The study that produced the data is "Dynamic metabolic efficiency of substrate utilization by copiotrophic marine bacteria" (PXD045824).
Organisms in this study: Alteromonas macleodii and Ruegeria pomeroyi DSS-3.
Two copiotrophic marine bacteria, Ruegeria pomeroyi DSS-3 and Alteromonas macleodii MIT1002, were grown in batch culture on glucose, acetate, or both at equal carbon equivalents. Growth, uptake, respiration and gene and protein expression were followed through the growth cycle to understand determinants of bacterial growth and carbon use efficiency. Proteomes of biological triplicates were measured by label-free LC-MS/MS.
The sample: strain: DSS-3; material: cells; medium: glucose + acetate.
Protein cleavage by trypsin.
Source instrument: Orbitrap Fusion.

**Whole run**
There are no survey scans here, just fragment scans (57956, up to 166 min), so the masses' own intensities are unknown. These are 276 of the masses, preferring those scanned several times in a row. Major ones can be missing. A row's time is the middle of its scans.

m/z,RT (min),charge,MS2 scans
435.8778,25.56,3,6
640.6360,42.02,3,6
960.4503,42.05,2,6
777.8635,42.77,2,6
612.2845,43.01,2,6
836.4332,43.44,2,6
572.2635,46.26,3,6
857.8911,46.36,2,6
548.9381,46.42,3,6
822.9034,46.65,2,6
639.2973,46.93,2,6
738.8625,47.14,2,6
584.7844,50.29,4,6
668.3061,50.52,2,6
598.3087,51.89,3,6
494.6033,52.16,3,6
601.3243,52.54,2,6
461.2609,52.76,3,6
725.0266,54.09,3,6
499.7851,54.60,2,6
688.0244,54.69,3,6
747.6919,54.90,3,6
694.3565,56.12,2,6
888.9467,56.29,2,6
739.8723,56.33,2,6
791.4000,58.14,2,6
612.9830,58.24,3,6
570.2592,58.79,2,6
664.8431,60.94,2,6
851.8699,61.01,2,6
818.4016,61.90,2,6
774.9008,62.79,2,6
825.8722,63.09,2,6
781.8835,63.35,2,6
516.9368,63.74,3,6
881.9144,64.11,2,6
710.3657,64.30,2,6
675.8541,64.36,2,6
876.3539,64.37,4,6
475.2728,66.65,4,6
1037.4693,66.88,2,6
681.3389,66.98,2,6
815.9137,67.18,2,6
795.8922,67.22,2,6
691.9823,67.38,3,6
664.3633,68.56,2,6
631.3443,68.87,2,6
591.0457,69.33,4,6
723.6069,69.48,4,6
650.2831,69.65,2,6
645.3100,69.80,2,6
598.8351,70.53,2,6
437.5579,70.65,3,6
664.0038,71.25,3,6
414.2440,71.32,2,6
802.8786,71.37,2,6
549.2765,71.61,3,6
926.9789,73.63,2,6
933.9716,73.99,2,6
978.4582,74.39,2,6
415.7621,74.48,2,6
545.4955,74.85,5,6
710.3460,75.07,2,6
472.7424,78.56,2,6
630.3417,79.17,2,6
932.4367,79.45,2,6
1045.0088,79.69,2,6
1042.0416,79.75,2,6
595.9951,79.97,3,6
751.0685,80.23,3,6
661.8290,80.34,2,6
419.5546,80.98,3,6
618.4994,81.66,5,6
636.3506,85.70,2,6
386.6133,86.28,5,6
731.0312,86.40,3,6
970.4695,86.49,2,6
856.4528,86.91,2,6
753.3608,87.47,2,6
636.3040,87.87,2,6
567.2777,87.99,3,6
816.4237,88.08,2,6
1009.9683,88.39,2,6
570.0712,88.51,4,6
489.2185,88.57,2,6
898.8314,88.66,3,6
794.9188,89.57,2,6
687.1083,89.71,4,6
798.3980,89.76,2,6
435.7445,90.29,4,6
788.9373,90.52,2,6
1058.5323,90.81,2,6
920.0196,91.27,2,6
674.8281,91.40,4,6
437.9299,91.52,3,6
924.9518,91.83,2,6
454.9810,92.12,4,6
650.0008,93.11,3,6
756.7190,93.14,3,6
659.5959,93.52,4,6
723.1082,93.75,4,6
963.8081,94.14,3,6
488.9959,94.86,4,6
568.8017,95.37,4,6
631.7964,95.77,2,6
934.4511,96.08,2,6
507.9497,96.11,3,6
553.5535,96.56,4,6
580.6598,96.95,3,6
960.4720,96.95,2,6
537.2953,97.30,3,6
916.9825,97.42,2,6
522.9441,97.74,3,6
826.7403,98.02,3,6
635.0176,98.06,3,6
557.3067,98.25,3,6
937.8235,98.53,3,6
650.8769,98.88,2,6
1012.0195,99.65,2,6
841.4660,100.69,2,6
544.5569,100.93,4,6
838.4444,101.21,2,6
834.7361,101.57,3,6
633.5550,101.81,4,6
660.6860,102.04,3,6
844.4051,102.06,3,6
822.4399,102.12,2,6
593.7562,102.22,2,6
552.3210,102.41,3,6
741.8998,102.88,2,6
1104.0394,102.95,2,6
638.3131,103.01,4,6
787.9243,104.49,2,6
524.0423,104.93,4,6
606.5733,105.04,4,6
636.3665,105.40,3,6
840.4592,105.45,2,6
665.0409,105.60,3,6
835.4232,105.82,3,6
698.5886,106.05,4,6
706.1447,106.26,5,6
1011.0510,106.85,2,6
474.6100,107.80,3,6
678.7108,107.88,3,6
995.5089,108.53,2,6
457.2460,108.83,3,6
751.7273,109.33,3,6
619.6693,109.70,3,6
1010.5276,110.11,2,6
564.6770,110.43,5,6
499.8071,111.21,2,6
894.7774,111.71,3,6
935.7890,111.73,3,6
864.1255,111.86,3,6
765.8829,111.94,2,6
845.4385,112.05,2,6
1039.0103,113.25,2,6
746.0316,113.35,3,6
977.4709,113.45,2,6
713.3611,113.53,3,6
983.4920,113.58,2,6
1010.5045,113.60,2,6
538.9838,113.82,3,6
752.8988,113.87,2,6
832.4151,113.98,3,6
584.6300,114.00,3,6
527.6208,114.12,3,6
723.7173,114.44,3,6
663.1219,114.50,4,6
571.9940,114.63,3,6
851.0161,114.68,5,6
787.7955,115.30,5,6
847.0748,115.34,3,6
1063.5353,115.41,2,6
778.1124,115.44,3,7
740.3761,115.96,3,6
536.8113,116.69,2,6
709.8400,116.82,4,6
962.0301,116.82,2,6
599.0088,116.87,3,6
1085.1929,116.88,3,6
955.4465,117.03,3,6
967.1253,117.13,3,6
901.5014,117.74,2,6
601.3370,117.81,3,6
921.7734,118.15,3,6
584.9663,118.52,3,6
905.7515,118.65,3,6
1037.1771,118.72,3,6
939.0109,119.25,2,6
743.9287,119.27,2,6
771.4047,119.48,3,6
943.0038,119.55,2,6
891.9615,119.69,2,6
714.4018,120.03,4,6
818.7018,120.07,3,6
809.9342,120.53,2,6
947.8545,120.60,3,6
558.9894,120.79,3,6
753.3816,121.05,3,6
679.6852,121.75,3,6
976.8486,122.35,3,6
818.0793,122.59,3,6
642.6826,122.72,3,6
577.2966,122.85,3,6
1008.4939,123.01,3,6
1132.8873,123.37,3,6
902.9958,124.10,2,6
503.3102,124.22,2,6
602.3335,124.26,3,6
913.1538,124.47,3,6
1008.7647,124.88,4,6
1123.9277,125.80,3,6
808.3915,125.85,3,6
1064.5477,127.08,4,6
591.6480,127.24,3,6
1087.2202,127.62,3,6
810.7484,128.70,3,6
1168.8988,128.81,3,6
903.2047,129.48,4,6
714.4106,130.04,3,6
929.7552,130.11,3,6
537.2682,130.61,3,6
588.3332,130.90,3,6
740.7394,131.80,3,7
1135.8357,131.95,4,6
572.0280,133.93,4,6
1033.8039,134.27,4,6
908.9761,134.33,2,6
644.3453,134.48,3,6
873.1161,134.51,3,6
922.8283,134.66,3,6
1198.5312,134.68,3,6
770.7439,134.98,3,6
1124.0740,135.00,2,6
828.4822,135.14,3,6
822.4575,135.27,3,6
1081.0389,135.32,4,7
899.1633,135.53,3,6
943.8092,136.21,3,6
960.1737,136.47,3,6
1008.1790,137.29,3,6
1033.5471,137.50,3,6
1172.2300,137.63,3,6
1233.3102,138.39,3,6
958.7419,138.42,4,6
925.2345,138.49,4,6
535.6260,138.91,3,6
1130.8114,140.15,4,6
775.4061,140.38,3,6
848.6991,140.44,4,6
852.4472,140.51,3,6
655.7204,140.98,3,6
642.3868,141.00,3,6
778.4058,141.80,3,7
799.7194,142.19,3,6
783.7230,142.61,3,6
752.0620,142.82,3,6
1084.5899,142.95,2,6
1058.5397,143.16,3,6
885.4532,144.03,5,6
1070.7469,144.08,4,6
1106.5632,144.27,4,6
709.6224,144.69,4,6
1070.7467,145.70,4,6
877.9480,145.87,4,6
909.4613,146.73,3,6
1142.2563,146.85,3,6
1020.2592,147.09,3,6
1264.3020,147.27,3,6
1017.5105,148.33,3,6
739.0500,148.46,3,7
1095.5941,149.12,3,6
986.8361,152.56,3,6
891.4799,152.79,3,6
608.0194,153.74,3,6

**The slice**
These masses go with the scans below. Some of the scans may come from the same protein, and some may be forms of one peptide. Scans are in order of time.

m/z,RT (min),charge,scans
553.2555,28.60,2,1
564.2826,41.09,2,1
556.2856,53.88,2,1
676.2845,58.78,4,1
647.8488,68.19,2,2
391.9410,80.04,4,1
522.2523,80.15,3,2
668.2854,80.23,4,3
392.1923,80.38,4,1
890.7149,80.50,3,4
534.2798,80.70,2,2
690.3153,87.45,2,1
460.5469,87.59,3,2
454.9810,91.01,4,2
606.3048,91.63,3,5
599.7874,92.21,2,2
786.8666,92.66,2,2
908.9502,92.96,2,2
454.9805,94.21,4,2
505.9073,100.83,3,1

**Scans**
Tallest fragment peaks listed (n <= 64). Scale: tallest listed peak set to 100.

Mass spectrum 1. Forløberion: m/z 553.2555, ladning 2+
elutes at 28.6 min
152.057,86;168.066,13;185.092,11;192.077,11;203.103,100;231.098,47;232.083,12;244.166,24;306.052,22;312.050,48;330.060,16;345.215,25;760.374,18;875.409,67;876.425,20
Proposed sequence: TEDGATADTPK 0.90
Explained peaks:
244.166 → y2
345.215 → y3
760.374 → y8
875.409 → y9
231.098 → b2
203.103 → a2

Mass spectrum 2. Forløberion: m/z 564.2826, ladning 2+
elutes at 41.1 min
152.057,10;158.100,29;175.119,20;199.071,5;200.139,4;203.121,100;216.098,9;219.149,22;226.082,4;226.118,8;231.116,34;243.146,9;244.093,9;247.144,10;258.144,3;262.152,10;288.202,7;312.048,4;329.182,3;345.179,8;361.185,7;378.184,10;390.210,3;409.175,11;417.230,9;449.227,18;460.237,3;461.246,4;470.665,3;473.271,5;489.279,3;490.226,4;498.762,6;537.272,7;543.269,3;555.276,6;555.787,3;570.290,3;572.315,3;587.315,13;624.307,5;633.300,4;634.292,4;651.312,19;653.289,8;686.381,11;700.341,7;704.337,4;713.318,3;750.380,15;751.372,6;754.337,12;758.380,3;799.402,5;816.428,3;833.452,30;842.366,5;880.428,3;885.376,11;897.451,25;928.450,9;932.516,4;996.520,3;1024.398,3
Proposed sequence: MVFVNKM[Oxidation]DK 0.99
Explained peaks:
409.175 → y3
537.272 → y4
651.312 → y5
750.380 → y6
897.451 → y7
449.227 → y7(2+)
996.520 → y8
498.762 → y8(2+)
231.116 → b2
378.184 → b3
345.179 → y3-CH4SO
473.271 → y4-CH4SO
587.315 → y5-CH4SO
633.300 → y5-H2O
634.292 → y5-NH3
686.381 → y6-CH4SO
833.452 → y7-CH4SO
880.428 → y7-NH3
417.230 → y7-CH4SO(2+)
932.516 → y8-CH4SO
203.121 → a2
555.276 → precursor-H2O(2+)
219.149 → internal-VF-CO
243.146 → internal-NK
247.144 → internal-VF
361.185 → internal-FVN
489.279 → internal-FVNK

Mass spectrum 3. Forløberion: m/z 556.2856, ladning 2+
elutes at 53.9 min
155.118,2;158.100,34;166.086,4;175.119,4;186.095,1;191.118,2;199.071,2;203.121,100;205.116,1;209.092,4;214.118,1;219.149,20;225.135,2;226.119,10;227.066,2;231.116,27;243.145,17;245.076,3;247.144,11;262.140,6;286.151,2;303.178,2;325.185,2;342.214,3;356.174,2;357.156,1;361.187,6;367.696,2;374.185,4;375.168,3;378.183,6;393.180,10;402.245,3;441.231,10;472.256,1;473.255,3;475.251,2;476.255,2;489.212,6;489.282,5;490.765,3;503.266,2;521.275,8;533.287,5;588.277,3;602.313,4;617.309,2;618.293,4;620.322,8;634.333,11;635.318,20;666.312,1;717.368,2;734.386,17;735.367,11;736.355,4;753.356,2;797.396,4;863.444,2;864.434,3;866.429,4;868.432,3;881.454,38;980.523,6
Relative to scan 2, this peptide measures about 15.99 Da lighter. Shared peaks include scan 2's b2 and b3. Shifted by that mass: that scan's y3 to 393.180, y4 to 521.275, y5 to 635.318, y6 to 734.386, y7 to 881.454.
Proposed sequence: MVFVNKMDK 0.99
Explained peaks:
262.140 → y2
393.180 → y3
521.275 → y4
635.318 → y5
734.386 → y6
367.696 → y6(2+)
881.454 → y7
441.231 → y7(2+)
980.523 → y8
490.765 → y8(2+)
231.116 → b2
378.183 → b3
375.168 → y3-H2O
503.266 → y4-H2O
617.309 → y5-H2O
618.293 → y5-NH3
863.444 → y7-H2O
864.434 → y7-NH3
203.121 → a2
214.118 → internal-VN
219.149 → internal-VF-CO
243.145 → internal-NK
247.144 → internal-VF
342.214 → internal-VNK
361.187 → internal-FVN
374.185 → internal-NKM
473.255 → internal-VNKM
489.212 → internal-NKMD
489.282 → internal-FVNK
Likely interfering peptide: EDAYTMVQR (2+), giving y1 175.119, b2 245.076, y2 303.178, y3 402.245, y4 533.287, y5 634.333, y6 797.396, y7 868.432

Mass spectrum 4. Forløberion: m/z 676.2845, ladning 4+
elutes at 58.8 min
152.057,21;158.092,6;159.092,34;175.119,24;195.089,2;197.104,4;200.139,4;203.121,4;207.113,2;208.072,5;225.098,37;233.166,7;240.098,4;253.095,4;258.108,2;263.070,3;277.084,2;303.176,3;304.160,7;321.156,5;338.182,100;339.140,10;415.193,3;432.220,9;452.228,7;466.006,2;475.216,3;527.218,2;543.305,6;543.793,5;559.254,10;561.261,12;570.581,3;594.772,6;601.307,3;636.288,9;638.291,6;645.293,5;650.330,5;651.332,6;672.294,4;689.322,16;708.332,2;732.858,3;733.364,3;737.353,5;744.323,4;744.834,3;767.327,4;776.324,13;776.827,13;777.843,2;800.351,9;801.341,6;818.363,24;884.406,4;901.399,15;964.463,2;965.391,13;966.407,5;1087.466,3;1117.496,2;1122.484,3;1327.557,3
Proposed sequence: SHNIGEVHDGAATM[Oxidation]DWM[Oxidation]EQEQER 0.99
Explained peaks:
175.119 → y1
304.160 → y2
432.220 → y3
561.261 → y4
689.322 → y5
818.363 → y6
965.391 → y7
225.098 → b2
339.140 → b3
452.228 → b4
638.291 → b6
737.353 → b7
1117.496 → b11
559.254 → b11(2+)
594.772 → b12(2+)
645.293 → b13(2+)
776.324 → b15(2+)
158.092 → y1-NH3
415.193 → y3-NH3
672.294 → y5-NH3
800.351 → y6-H2O
801.341 → y6-NH3
901.399 → y7-CH4SO
636.288 → b13-H2O(2+)
767.327 → b15-H2O(2+)
197.104 → a2
240.098 → internal-EQ-H2O
253.095 → internal-HD
258.108 → internal-EQ
263.070 → internal-M[Oxidation]D
277.084 → internal-M[Oxidation]E
159.092 → imm. W
776.827 → b15(2+) isotope

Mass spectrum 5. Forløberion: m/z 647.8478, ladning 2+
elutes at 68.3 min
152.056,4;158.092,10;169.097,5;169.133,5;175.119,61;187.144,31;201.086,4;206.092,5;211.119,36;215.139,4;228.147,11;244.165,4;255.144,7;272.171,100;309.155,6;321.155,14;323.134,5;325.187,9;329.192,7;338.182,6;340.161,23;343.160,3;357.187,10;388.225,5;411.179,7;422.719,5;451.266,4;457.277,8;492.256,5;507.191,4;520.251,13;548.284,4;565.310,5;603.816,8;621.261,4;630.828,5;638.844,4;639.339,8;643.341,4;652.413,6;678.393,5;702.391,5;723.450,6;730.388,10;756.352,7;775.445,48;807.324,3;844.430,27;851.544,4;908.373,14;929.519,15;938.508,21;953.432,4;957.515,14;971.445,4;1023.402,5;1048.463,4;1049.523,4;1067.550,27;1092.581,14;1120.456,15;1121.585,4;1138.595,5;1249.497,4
Proposed sequence: AREYPLNLYR 0.99
Explained peaks:
175.119 → y1
338.182 → y2
451.266 → y3
565.310 → y4
678.393 → y5
775.445 → y6
388.225 → y6(2+)
938.508 → y7
1067.550 → y8
228.147 → b2
357.187 → b3
520.251 → b4
309.155 → b5(2+)
730.388 → b6
844.430 → b7
422.719 → b7(2+)
957.515 → b8
158.092 → y1-NH3
321.155 → y2-NH3
548.284 → y4-NH3
603.816 → y9-NH3(2+)
211.119 → b2-NH3
340.161 → b3-NH3
329.192 → a3
492.256 → a4
702.391 → a6
929.519 → a8
638.844 → precursor-H2O(2+)
639.339 → precursor-NH3(2+)
325.187 → internal-PLN

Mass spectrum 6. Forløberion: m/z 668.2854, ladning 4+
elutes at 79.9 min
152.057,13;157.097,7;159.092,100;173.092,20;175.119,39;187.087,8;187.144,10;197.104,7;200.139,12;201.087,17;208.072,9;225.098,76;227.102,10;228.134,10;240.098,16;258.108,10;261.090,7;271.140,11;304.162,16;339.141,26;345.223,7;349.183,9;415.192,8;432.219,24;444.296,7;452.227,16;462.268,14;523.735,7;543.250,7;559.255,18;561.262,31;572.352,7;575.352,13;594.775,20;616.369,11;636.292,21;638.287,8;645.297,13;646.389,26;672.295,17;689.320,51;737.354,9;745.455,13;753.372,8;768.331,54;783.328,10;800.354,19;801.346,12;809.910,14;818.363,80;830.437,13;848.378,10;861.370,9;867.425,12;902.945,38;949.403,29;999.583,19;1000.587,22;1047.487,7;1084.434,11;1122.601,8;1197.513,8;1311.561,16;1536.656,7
Compared with scan 4, this peptide measures about 32.00 Da lighter. Shared peaks include scan 4's b12(2+), b13(2+), y1, y2, y3, y4, y5 and y6.
Proposed sequence: SHNIGEVHDGAATMDWMEQEQER 0.99
Explained peaks:
175.119 → y1
304.162 → y2
432.219 → y3
561.262 → y4
689.320 → y5
818.363 → y6
949.403 → y7
225.098 → b2
339.141 → b3
452.227 → b4
638.287 → b6
737.354 → b7
523.735 → b10(2+)
559.255 → b11(2+)
594.775 → b12(2+)
645.297 → b13(2+)
768.331 → b15(2+)
861.370 → b16(2+)
415.192 → y3-NH3
543.250 → y4-H2O
672.295 → y5-NH3
800.354 → y6-H2O
636.292 → b13-H2O(2+)
197.104 → a2
173.092 → internal-AT
200.139 → internal-NI-CO
228.134 → internal-NI
240.098 → internal-EQ-H2O
258.108 → internal-EQ
261.090 → internal-ME
159.092 → imm. W

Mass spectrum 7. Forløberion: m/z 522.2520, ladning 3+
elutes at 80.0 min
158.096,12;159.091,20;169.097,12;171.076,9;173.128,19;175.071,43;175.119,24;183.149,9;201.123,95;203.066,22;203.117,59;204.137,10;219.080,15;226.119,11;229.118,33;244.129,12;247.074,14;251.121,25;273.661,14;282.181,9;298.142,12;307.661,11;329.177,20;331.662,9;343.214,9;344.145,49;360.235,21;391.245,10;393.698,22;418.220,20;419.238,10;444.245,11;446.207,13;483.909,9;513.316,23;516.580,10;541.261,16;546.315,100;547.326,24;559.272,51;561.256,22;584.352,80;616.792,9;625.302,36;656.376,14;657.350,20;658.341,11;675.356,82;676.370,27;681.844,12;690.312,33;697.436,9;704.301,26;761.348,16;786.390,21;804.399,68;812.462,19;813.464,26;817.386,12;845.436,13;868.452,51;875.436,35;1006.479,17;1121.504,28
Proposed sequence: DSLKDMAEEWRGK 0.99
Explained peaks:
204.137 → y2
360.235 → y3
546.315 → y4
273.661 → y4(2+)
675.356 → y5
804.399 → y6
875.436 → y7
1006.479 → y8
1121.504 → y9
561.256 → y9(2+)
625.302 → y10(2+)
681.844 → y11(2+)
483.909 → y12(3+)
203.066 → b2
444.245 → b4
559.272 → b5
690.312 → b6
761.348 → b7
657.350 → y5-H2O
329.177 → y5-H2O(2+)
786.390 → y6-H2O
393.698 → y6-H2O(2+)
616.792 → y10-NH3(2+)
298.142 → b3-H2O
541.261 → b5-H2O
175.071 → a2
516.580 → precursor-NH3(3+)
173.128 → internal-SL-CO
201.123 → internal-SL
219.080 → internal-DM-CO
244.129 → internal-KD
247.074 → internal-DM
446.207 → internal-KDMA
159.091 → imm. W
Likely interfering peptide: DIDIPLAQR (2+), giving y1 175.119, b2 229.118, b3 344.145, y5 584.352, y6 697.436, y7 812.462

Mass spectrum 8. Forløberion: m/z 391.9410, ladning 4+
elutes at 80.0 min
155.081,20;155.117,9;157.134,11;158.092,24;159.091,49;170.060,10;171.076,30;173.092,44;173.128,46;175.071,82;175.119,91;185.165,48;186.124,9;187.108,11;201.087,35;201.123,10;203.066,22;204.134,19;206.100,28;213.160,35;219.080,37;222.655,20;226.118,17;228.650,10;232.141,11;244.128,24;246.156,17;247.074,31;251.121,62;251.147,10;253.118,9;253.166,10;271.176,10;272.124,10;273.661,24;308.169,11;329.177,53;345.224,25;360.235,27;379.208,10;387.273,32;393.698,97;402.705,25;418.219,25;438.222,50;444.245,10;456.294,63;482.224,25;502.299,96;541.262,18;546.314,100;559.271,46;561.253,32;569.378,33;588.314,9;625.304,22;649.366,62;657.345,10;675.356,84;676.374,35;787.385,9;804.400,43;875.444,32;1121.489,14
Same neutral mass as scan 7, at another charge and at about the same time. The peaks in common include scan 7's y3, y4, y4(2+), y5, y6, y7, y9(2+) and y10(2+).
Proposed sequence: DSLKDMAEEWRGK 0.99
Explained peaks:
204.134 → y2
360.235 → y3
546.314 → y4
273.661 → y4(2+)
675.356 → y5
804.400 → y6
402.705 → y6(2+)
875.444 → y7
438.222 → y7(2+)
561.253 → y9(2+)
625.304 → y10(2+)
203.066 → b2
444.245 → b4
559.271 → b5
186.124 → y2-H2O
187.108 → y2-NH3
657.345 → y5-H2O
329.177 → y5-H2O(2+)
393.698 → y6-H2O(2+)
541.262 → b5-H2O
175.071 → a2
173.092 → internal-AE-CO
173.128 → internal-SL-CO
201.087 → internal-AE
201.123 → internal-SL
219.080 → internal-DM-CO
244.128 → internal-KD
247.074 → internal-DM
159.091 → imm. W

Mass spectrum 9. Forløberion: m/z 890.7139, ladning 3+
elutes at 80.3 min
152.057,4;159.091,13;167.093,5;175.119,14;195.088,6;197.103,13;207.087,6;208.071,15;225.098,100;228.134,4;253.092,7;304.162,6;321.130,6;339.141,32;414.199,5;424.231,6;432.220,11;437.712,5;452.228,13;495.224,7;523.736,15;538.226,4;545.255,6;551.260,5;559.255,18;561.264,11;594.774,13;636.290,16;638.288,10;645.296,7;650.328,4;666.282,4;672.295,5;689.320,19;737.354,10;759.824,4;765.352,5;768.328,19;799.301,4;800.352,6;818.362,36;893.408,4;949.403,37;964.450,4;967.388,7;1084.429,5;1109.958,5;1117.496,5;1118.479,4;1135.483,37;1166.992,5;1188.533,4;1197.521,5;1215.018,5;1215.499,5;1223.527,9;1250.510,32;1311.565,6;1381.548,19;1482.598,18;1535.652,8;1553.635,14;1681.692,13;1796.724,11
The same neutral mass as scan 6, in a different charge state and at about the same time. Recurring here: that scan's b15(2+), y1, y2, y3, y4, y5, y6 and y7.
Proposed sequence: SHNIGEVHDGAATMDWMEQEQER 0.99
Explained peaks:
175.119 → y1
304.162 → y2
432.220 → y3
561.264 → y4
689.320 → y5
818.362 → y6
949.403 → y7
1135.483 → y8
1250.510 → y9
1381.548 → y10
1482.598 → y11
1553.635 → y12
1681.692 → y14
1796.724 → y15
967.388 → y16(2+)
1109.958 → y19(2+)
1223.527 → y21(2+)
225.098 → b2
339.141 → b3
452.228 → b4
638.288 → b6
737.354 → b7
437.712 → b8(2+)
495.224 → b9(2+)
523.736 → b10(2+)
1117.496 → b11
559.255 → b11(2+)
1188.533 → b12
594.774 → b12(2+)
645.296 → b13(2+)
1535.652 → b15
768.328 → b15(2+)
672.295 → y5-NH3
800.352 → y6-H2O
1215.018 → y21-NH3(2+)
207.087 → b2-H2O
321.130 → b3-H2O
636.290 → b13-H2O(2+)
759.824 → b15-NH3(2+)
197.103 → a2
424.231 → a4
228.134 → internal-NI
253.092 → internal-HD
414.199 → internal-NIGE
159.091 → imm. W

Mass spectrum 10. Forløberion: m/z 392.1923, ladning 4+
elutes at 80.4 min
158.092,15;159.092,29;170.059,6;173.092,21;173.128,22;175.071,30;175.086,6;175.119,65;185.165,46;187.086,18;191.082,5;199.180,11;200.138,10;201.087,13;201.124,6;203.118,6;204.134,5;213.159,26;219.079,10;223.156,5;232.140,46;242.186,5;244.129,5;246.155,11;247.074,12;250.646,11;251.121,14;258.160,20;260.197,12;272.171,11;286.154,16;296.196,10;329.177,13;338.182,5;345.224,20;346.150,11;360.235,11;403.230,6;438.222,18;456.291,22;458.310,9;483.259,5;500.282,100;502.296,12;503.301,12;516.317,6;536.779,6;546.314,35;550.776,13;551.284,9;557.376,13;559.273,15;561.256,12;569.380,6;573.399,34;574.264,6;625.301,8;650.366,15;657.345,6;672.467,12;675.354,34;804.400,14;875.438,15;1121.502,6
Proposed sequence: DSLKDMAEEWRGK as its M+1 isotope 0.99
Explained peaks:
204.134 → y2
360.235 → y3
546.314 → y4
675.354 → y5
338.182 → y5(2+)
804.400 → y6
875.438 → y7
438.222 → y7(2+)
1121.502 → y9
561.256 → y9(2+)
625.301 → y10(2+)
559.273 → b5
657.345 → y5-H2O
329.177 → y5-H2O(2+)
175.071 → a2
159.092 → imm. W

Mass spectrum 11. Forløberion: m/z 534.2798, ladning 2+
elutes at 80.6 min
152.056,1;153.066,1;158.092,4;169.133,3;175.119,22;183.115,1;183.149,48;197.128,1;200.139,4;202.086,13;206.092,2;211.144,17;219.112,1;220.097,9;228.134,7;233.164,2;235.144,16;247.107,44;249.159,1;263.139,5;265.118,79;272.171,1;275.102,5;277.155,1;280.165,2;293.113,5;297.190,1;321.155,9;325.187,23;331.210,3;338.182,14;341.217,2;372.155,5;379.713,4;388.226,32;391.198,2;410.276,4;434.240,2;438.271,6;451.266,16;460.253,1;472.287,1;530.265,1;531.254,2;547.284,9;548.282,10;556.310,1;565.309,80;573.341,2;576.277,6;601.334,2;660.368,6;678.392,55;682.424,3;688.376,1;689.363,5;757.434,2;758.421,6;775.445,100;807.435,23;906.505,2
Relative to scan 5, the neutral mass is about 227.14 Da lighter. The peaks in common include scan 5's y1, y2, y3, y4, y5, y6 and y6(2+). Moved by the same mass: scan 5's b4 to 293.113 (b2 here).
Proposed sequence: EYPLNLYR 0.99
Explained peaks:
175.119 → y1
338.182 → y2
451.266 → y3
565.309 → y4
678.392 → y5
775.445 → y6
388.226 → y6(2+)
293.113 → b2
158.092 → y1-NH3
321.155 → y2-NH3
434.240 → y3-NH3
548.282 → y4-NH3
758.421 → y6-NH3
379.713 → y6-NH3(2+)
275.102 → b2-H2O
372.155 → b3-H2O
265.118 → a2
183.149 → internal-PL-CO
200.139 → internal-LN-CO
211.144 → internal-PL
228.134 → internal-LN
249.159 → internal-LY-CO
277.155 → internal-LY
325.187 → internal-PLN
341.217 → internal-LNL
391.198 → internal-NLY
438.271 → internal-PLNL
601.334 → internal-PLNLY

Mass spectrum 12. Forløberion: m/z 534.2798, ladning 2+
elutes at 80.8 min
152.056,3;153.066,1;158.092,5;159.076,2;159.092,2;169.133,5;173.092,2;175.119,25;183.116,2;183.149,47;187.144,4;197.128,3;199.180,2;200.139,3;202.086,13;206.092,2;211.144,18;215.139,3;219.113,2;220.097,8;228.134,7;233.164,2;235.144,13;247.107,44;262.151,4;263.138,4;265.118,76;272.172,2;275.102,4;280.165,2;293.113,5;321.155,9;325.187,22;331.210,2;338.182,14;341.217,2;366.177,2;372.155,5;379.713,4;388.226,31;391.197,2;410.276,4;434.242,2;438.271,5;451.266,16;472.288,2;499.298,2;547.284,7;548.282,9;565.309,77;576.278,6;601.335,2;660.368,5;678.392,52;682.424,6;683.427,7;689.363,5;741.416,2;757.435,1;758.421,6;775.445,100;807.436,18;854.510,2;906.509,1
The same precursor as scan 11 and at about the same time. Shared peaks include scan 11's b2, y1, y2, y3, y4, y5, y6 and y6(2+).
Proposed sequence: EYPLNLYR 0.99
Explained peaks:
175.119 → y1
338.182 → y2
451.266 → y3
565.309 → y4
678.392 → y5
775.445 → y6
388.226 → y6(2+)
293.113 → b2
158.092 → y1-NH3
321.155 → y2-NH3
434.242 → y3-NH3
548.282 → y4-NH3
758.421 → y6-NH3
379.713 → y6-NH3(2+)
275.102 → b2-H2O
372.155 → b3-H2O
265.118 → a2
183.149 → internal-PL-CO
200.139 → internal-LN-CO
211.144 → internal-PL
228.134 → internal-LN
325.187 → internal-PLN
341.217 → internal-LNL
391.197 → internal-NLY
438.271 → internal-PLNL
601.335 → internal-PLNLY

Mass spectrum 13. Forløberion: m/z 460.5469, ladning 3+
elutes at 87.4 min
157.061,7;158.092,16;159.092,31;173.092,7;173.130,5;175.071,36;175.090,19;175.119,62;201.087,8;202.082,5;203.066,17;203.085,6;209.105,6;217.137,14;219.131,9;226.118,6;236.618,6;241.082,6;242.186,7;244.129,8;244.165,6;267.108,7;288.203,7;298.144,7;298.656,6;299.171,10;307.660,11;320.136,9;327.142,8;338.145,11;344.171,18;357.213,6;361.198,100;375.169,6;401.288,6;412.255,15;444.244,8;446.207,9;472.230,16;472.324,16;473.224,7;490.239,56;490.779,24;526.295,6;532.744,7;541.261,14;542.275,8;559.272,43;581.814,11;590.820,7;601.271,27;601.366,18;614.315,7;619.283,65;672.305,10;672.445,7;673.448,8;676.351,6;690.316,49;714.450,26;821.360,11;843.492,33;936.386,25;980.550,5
Compared with scan 7, the neutral mass is about 185.12 Da lighter. Shared peaks include scan 7's b2, b4, b5 and b6. Moved by the same mass: scan 7's y3 to 175.119 (y1 here), y4 to 361.198 (y2 here), y5 to 490.239 (y3 here), y6 to 619.283 (y4 here), y8 to 821.360 (y6 here).
Proposed sequence: DSLKDMAEEWR 0.99
Explained peaks:
175.119 → y1
361.198 → y2
490.239 → y3
619.283 → y4
821.360 → y6
936.386 → y7
532.744 → y8(2+)
203.066 → b2
444.244 → b4
559.272 → b5
690.316 → b6
158.092 → y1-NH3
344.171 → y2-NH3
472.230 → y3-H2O
236.618 → y3-H2O(2+)
601.271 → y4-H2O
541.261 → b5-H2O
672.305 → b6-H2O
175.071 → a2
173.092 → internal-AE-CO
175.090 → internal-MA-CO
201.087 → internal-AE
203.085 → internal-MA
242.186 → internal-LK
244.129 → internal-KD
357.213 → internal-LKD
375.169 → internal-KDM
446.207 → internal-KDMA
159.092 → imm. W

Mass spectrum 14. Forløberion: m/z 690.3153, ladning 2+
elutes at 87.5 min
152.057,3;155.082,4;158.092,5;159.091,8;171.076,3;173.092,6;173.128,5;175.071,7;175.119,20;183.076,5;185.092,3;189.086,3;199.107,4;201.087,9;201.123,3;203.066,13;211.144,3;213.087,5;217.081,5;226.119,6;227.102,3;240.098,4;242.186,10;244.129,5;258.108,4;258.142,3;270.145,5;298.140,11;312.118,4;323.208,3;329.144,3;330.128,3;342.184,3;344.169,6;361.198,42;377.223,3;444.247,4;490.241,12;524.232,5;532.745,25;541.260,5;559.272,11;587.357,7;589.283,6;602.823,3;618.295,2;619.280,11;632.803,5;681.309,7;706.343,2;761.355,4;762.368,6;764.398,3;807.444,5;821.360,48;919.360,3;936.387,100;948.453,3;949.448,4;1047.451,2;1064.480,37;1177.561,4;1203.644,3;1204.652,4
The same neutral mass as scan 13, at another charge and at about the same time. The peaks in common include scan 13's b5, y1, y2, y3, y4, y6, y7 and y8(2+).
Proposed sequence: DSLKDMAEEWR 0.99
Explained peaks:
175.119 → y1
361.198 → y2
490.241 → y3
619.280 → y4
821.360 → y6
936.387 → y7
1064.480 → y8
532.745 → y8(2+)
1177.561 → y9
589.283 → y9(2+)
632.803 → y10(2+)
203.066 → b2
444.247 → b4
559.272 → b5
761.355 → b7
158.092 → y1-NH3
344.169 → y2-NH3
919.360 → y7-NH3
1047.451 → y8-NH3
524.232 → y8-NH3(2+)
298.140 → b3-H2O
541.260 → b5-H2O
175.071 → a2
681.309 → precursor-H2O(2+)
173.092 → internal-AE-CO
173.128 → internal-SL-CO
183.076 → internal-AE-H2O
201.087 → internal-AE
201.123 → internal-SL
242.186 → internal-LK
244.129 → internal-KD
312.118 → internal-AEE-H2O
330.128 → internal-AEE
159.091 → imm. W

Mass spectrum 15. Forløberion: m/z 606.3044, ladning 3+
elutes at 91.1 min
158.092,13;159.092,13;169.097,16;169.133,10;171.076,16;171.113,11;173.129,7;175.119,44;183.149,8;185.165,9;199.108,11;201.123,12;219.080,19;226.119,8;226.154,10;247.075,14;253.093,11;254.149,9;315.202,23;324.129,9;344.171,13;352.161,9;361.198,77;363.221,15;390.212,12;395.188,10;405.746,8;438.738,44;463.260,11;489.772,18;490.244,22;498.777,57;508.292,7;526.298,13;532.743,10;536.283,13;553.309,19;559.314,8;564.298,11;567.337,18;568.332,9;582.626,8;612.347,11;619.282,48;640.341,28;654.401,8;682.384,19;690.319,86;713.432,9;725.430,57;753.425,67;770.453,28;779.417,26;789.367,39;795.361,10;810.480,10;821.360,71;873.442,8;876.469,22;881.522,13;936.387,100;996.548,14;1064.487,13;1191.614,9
Relative to scan 13, the neutral mass is about 437.27 Da heavier. The peaks in common include scan 13's y1, y2, y3, y4, y6, y7 and y8(2+). Moved by the same mass: that scan's b2 to 640.341 (b6 here), b4 to 881.522 (b8 here), b5 to 996.548 (b9 here).
Proposed sequence: APIRDSLKDMAEEWR 0.99
Explained peaks:
175.119 → y1
361.198 → y2
490.244 → y3
619.282 → y4
690.319 → y5
821.360 → y6
936.387 → y7
1064.487 → y8
532.743 → y8(2+)
873.442 → y14(2+)
582.626 → y14(3+)
169.097 → b2
553.309 → b5
640.341 → b6
753.425 → b7
881.522 → b8
996.548 → b9
498.777 → b9(2+)
564.298 → b10(2+)
158.092 → y1-NH3
344.171 → y2-NH3
536.283 → b5-NH3
489.772 → b9-H2O(2+)
612.347 → a6
725.430 → a7
173.129 → internal-SL-CO
201.123 → internal-SL
219.080 → internal-DM-CO
247.075 → internal-DM
682.384 → internal-PIRDSL
159.092 → imm. W

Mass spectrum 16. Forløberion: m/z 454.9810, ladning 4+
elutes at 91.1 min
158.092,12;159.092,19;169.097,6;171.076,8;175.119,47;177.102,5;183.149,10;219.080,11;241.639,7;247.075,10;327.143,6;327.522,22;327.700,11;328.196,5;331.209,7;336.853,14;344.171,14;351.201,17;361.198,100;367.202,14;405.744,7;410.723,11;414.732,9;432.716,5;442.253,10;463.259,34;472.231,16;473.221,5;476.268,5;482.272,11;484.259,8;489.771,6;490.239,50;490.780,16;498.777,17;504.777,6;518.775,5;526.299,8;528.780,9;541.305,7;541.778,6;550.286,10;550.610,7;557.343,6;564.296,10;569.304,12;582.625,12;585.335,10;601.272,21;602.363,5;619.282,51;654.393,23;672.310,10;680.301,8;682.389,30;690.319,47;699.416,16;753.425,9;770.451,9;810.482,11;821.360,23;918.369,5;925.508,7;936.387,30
The same neutral mass as scan 15, at another charge and at about the same time. The peaks in common include that scan's y1, y2, y3, y4, y5, y6, y7 and y14(3+).
Proposed sequence: APIRDSLKDMAEEWR 0.99
Explained peaks:
175.119 → y1
361.198 → y2
490.239 → y3
619.282 → y4
690.319 → y5
821.360 → y6
936.387 → y7
582.625 → y14(3+)
169.097 → b2
753.425 → b7
498.777 → b9(2+)
564.296 → b10(2+)
158.092 → y1-NH3
344.171 → y2-NH3
472.231 → y3-H2O
601.272 → y4-H2O
672.310 → y5-H2O
918.369 → y7-H2O
489.771 → b9-H2O(2+)
219.080 → internal-DM-CO
247.075 → internal-DM
482.272 → internal-PIRD
569.304 → internal-PIRDS
682.389 → internal-PIRDSL
159.092 → imm. W

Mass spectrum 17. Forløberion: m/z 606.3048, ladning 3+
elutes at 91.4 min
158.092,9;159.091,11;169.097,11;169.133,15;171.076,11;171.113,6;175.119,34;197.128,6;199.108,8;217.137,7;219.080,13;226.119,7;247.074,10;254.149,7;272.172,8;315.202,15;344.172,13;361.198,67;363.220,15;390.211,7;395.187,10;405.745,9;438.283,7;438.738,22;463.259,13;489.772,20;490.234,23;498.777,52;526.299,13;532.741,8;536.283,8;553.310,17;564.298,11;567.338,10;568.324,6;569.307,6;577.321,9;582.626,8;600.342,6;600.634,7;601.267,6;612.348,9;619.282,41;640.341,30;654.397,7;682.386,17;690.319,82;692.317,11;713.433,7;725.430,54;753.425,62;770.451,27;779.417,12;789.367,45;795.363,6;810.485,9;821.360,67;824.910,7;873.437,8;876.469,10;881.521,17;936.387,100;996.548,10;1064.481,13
The same precursor as scan 15 and at about the same time. Shared peaks include scan 15's y4, y5, y6, y7, y8, y8(2+), y14(2+) and y14(3+).
Proposed sequence: APIRDSLKDMAEEWR 0.99
Explained peaks:
175.119 → y1
361.198 → y2
619.282 → y4
690.319 → y5
821.360 → y6
936.387 → y7
1064.481 → y8
532.741 → y8(2+)
824.910 → y13(2+)
873.437 → y14(2+)
582.626 → y14(3+)
169.097 → b2
438.283 → b4
553.310 → b5
640.341 → b6
753.425 → b7
881.521 → b8
996.548 → b9
498.777 → b9(2+)
564.298 → b10(2+)
158.092 → y1-NH3
344.172 → y2-NH3
601.267 → y4-H2O
536.283 → b5-NH3
489.772 → b9-H2O(2+)
612.348 → a6
725.430 → a7
600.634 → precursor-NH3(3+)
219.080 → internal-DM-CO
247.074 → internal-DM
569.307 → internal-PIRDS
682.386 → internal-PIRDSL
159.091 → imm. W

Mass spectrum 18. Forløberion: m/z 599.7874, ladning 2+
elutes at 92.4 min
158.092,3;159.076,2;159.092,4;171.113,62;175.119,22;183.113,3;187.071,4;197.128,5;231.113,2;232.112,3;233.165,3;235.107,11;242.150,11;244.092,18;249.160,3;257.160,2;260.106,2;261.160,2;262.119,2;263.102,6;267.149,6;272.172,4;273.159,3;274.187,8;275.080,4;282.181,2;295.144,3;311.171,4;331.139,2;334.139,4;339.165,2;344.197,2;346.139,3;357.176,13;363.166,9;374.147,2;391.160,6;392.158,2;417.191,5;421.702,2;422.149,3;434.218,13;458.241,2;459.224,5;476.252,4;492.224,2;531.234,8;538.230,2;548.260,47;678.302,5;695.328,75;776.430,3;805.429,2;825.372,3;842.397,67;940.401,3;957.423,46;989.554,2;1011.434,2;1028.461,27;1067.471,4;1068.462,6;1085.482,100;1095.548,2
Proposed sequence: IGADFFNC[Carbamidomethyl]VR 0.99
Explained peaks:
175.119 → y1
274.187 → y2
434.218 → y3
548.260 → y4
695.328 → y5
842.397 → y6
421.702 → y6(2+)
957.423 → y7
1028.461 → y8
1085.482 → y9
171.113 → b2
242.150 → b3
357.176 → b4
158.092 → y1-NH3
257.160 → y2-NH3
417.191 → y3-NH3
531.234 → y4-NH3
678.302 → y5-NH3
825.372 → y6-NH3
940.401 → y7-NH3
1011.434 → y8-NH3
1067.471 → y9-H2O
1068.462 → y9-NH3
339.165 → b4-H2O
159.076 → internal-AD-CO
187.071 → internal-AD
232.112 → internal-C[Carbamidomethyl]V-CO
235.107 → internal-DF-CO
244.092 → internal-GAD
260.106 → internal-C[Carbamidomethyl]V
262.119 → internal-FN
263.102 → internal-DF
267.149 → internal-FF-CO
275.080 → internal-NC[Carbamidomethyl]
295.144 → internal-FF
334.139 → internal-ADF
374.147 → internal-NC[Carbamidomethyl]V
391.160 → internal-GADF
422.149 → internal-FNC[Carbamidomethyl]

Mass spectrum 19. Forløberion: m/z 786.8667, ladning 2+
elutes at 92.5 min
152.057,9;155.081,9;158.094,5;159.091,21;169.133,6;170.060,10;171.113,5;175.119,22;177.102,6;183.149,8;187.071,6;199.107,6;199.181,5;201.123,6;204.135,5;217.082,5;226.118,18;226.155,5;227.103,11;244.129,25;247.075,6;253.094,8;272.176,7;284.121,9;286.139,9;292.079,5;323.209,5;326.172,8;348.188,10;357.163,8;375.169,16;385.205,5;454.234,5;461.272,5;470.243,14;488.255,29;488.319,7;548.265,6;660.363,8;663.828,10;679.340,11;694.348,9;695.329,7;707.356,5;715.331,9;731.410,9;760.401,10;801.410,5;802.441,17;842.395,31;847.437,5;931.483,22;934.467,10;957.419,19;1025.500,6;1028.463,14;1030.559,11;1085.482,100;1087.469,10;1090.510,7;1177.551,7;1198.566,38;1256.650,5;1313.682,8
Relative to scan 18, this peptide measures about 374.16 Da heavier. Recurring here: that scan's y1, y4, y5, y6, y7, y8 and y9.
Proposed sequence: MDKIGADFFNC[Carbamidomethyl]VR 0.99
Explained peaks:
175.119 → y1
548.265 → y4
695.329 → y5
842.395 → y6
957.419 → y7
1028.463 → y8
1085.482 → y9
1198.566 → y10
663.828 → y11(2+)
247.075 → b2
375.169 → b3
488.255 → b4
158.094 → y1-NH3
470.243 → b4-H2O
171.113 → internal-IG
187.071 → internal-AD
244.129 → internal-DK

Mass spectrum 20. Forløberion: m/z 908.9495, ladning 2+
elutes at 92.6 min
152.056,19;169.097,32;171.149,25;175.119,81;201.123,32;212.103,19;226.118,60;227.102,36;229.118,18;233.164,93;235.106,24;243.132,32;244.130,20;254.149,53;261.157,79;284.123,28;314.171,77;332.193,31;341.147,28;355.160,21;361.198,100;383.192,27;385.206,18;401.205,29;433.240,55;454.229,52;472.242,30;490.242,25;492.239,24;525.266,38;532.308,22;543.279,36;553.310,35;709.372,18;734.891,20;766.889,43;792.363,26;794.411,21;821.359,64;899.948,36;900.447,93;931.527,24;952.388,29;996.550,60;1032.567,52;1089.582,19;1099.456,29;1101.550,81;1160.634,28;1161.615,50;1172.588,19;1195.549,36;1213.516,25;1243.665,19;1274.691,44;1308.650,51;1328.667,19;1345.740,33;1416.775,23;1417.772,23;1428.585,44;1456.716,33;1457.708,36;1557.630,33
Same neutral mass as scan 15, in a different charge state. The peaks in common include scan 15's b2, b5, b9, y1, y2, y3 and y6.
Proposed sequence: APIRDSLKDMAEEWR 0.90
Explained peaks:
175.119 → y1
361.198 → y2
490.242 → y3
821.359 → y6
169.097 → b2
553.310 → b5
996.550 → b9
1456.716 → b13
899.948 → precursor-H2O(2+)
900.447 → precursor-NH3(2+)
1457.708 → b13 isotope
Likely interfering peptide: ASIEAALETGKDVVTANK (2+), giving y2 261.157, y3 332.193, b4 401.205, y4 433.240, b5 472.242, y5 532.308, b6 543.279, y9 931.527, y10 1032.567, y11 1161.615, y12 1274.691, y13 1345.740, y14 1416.775

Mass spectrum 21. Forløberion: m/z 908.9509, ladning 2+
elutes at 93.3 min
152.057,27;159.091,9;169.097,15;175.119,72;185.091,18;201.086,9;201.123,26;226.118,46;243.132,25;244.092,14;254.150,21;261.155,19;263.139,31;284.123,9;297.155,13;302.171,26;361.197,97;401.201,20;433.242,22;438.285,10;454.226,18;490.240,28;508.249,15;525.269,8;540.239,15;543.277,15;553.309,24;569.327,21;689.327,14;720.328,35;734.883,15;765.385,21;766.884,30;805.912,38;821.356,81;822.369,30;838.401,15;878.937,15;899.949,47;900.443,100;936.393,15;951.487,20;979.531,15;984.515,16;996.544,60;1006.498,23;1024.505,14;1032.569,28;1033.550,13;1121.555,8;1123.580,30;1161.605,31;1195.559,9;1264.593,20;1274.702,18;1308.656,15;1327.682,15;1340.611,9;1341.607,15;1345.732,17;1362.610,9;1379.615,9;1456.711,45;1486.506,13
Same precursor as scan 20. Shared peaks include that scan's b2, b5, b9, b13, y1, y2, y3 and y6.
Proposed sequence: APIRDSLKDMAEEWR 0.99
Explained peaks:
175.119 → y1
361.197 → y2
490.240 → y3
821.356 → y6
936.393 → y7
1264.593 → y10
1379.615 → y11
169.097 → b2
438.285 → b4
553.309 → b5
996.544 → b9
1327.682 → b12
1456.711 → b13
1362.610 → y11-NH3
979.531 → b9-NH3
899.949 → precursor-H2O(2+)
900.443 → precursor-NH3(2+)
201.086 → internal-AE
201.123 → internal-SL
159.091 → imm. W
Likely interfering peptide: ASIEAALETGKDVVTANK (2+), giving y2 261.155, b4 401.201, y4 433.242, b6 543.277, y10 1032.569, y11 1161.605, y12 1274.702, y13 1345.732

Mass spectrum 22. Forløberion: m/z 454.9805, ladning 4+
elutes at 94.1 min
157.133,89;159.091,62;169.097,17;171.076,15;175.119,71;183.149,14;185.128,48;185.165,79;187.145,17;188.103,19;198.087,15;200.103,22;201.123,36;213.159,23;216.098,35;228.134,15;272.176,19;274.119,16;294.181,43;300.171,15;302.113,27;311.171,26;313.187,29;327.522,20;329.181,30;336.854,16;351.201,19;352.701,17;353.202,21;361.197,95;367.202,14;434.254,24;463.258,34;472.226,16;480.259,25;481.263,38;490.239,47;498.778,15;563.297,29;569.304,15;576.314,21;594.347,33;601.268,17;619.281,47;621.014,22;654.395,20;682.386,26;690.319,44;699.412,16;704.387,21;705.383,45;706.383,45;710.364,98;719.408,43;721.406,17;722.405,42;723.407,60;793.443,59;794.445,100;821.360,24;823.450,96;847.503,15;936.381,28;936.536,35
Same neutral mass as scan 17, in a different charge state, but 3 min later. The peaks in common include that scan's b2, b9(2+), y1, y2, y4, y5, y6 and y7.
Proposed sequence: APIRDSLKDMAEEWR 0.99
Explained peaks:
175.119 → y1
361.197 → y2
490.239 → y3
619.281 → y4
690.319 → y5
821.360 → y6
936.381 → y7
169.097 → b2
498.778 → b9(2+)
472.226 → y3-H2O
601.268 → y4-H2O
569.304 → internal-PIRDS
682.386 → internal-PIRDSL
159.091 → imm. W
Likely interfering peptide: VLNTLLFEMKR (3+), giving b2 213.159, y3 434.254, y4 563.297, y5 710.364, y6 823.450, y7 936.536

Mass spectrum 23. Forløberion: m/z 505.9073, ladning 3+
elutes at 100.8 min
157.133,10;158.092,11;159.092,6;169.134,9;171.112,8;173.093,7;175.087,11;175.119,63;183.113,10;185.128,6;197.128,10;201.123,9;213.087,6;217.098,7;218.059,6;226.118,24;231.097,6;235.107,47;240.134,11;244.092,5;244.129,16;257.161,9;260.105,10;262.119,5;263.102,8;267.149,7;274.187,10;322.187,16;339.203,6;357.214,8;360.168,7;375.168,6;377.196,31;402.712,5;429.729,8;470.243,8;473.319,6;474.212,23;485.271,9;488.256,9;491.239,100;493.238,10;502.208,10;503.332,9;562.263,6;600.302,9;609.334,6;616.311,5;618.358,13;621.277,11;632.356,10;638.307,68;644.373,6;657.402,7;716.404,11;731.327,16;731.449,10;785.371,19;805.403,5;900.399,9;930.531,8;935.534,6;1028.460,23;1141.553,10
Relative to scan 19, this peptide measures about 57.02 Da lighter. Shared peaks include that scan's b3, b4 and y1. Moved by the same mass: that scan's y4 to 491.239, y5 to 638.307, y6 to 785.371, y7 to 900.399, y9 to 1028.460.
Proposed sequence: MDKIGADFFNCVR 0.99
Explained peaks:
175.119 → y1
274.187 → y2
377.196 → y3
491.239 → y4
638.307 → y5
785.371 → y6
900.399 → y7
1028.460 → y9
1141.553 → y10
375.168 → b3
488.256 → b4
616.311 → b6
158.092 → y1-NH3
257.161 → y2-NH3
360.168 → y3-NH3
474.212 → y4-NH3
621.277 → y5-NH3
470.243 → b4-H2O
171.112 → internal-IG
218.059 → internal-NC
235.107 → internal-DF-CO
244.092 → internal-GAD
244.129 → internal-DK
262.119 → internal-FN
263.102 → internal-DF
357.214 → internal-DKI

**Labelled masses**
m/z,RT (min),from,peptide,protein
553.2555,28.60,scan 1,TEDGATADTPK,fusA
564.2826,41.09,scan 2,MVFVNKM[Oxidation]DK,fusA
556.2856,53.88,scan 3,MVFVNKMDK,fusA
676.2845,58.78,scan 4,SHNIGEVHDGAATM[Oxidation]DWM[Oxidation]EQEQER,fusA
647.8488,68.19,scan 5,AREYPLNLYR,fusA
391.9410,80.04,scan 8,DSLKDMAEEWRGK,fusA
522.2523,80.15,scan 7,DSLKDMAEEWRGK,fusA
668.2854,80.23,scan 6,SHNIGEVHDGAATMDWMEQEQER,fusA
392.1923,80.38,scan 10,DSLKDMAEEWRGK as its M+1 isotope,fusA
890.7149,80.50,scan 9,SHNIGEVHDGAATMDWMEQEQER,fusA
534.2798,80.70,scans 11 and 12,EYPLNLYR,fusA
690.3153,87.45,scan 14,DSLKDMAEEWR,fusA
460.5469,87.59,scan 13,DSLKDMAEEWR,fusA
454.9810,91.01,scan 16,APIRDSLKDMAEEWR,fusA
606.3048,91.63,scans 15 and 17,APIRDSLKDMAEEWR,fusA
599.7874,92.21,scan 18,IGADFFNC[Carbamidomethyl]VR,fusA
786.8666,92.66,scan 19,MDKIGADFFNC[Carbamidomethyl]VR,fusA
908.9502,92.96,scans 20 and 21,APIRDSLKDMAEEWR,fusA
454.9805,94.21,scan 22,APIRDSLKDMAEEWR,fusA
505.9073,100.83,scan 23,MDKIGADFFNCVR,fusA

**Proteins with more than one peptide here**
- Scans 1, 2, 3, 4, 5, 6, 7, 8, 9, 10, 11, 12, 13, 14, 15, 16, 17, 18, 19, 20, 21, 22 and 23: 10 peptides of Elongation factor G (fusA, Q5LMR4). These scans cover residues 2-11, 37-59, 75-85, 142-160 and 209-225 of its 705 residues.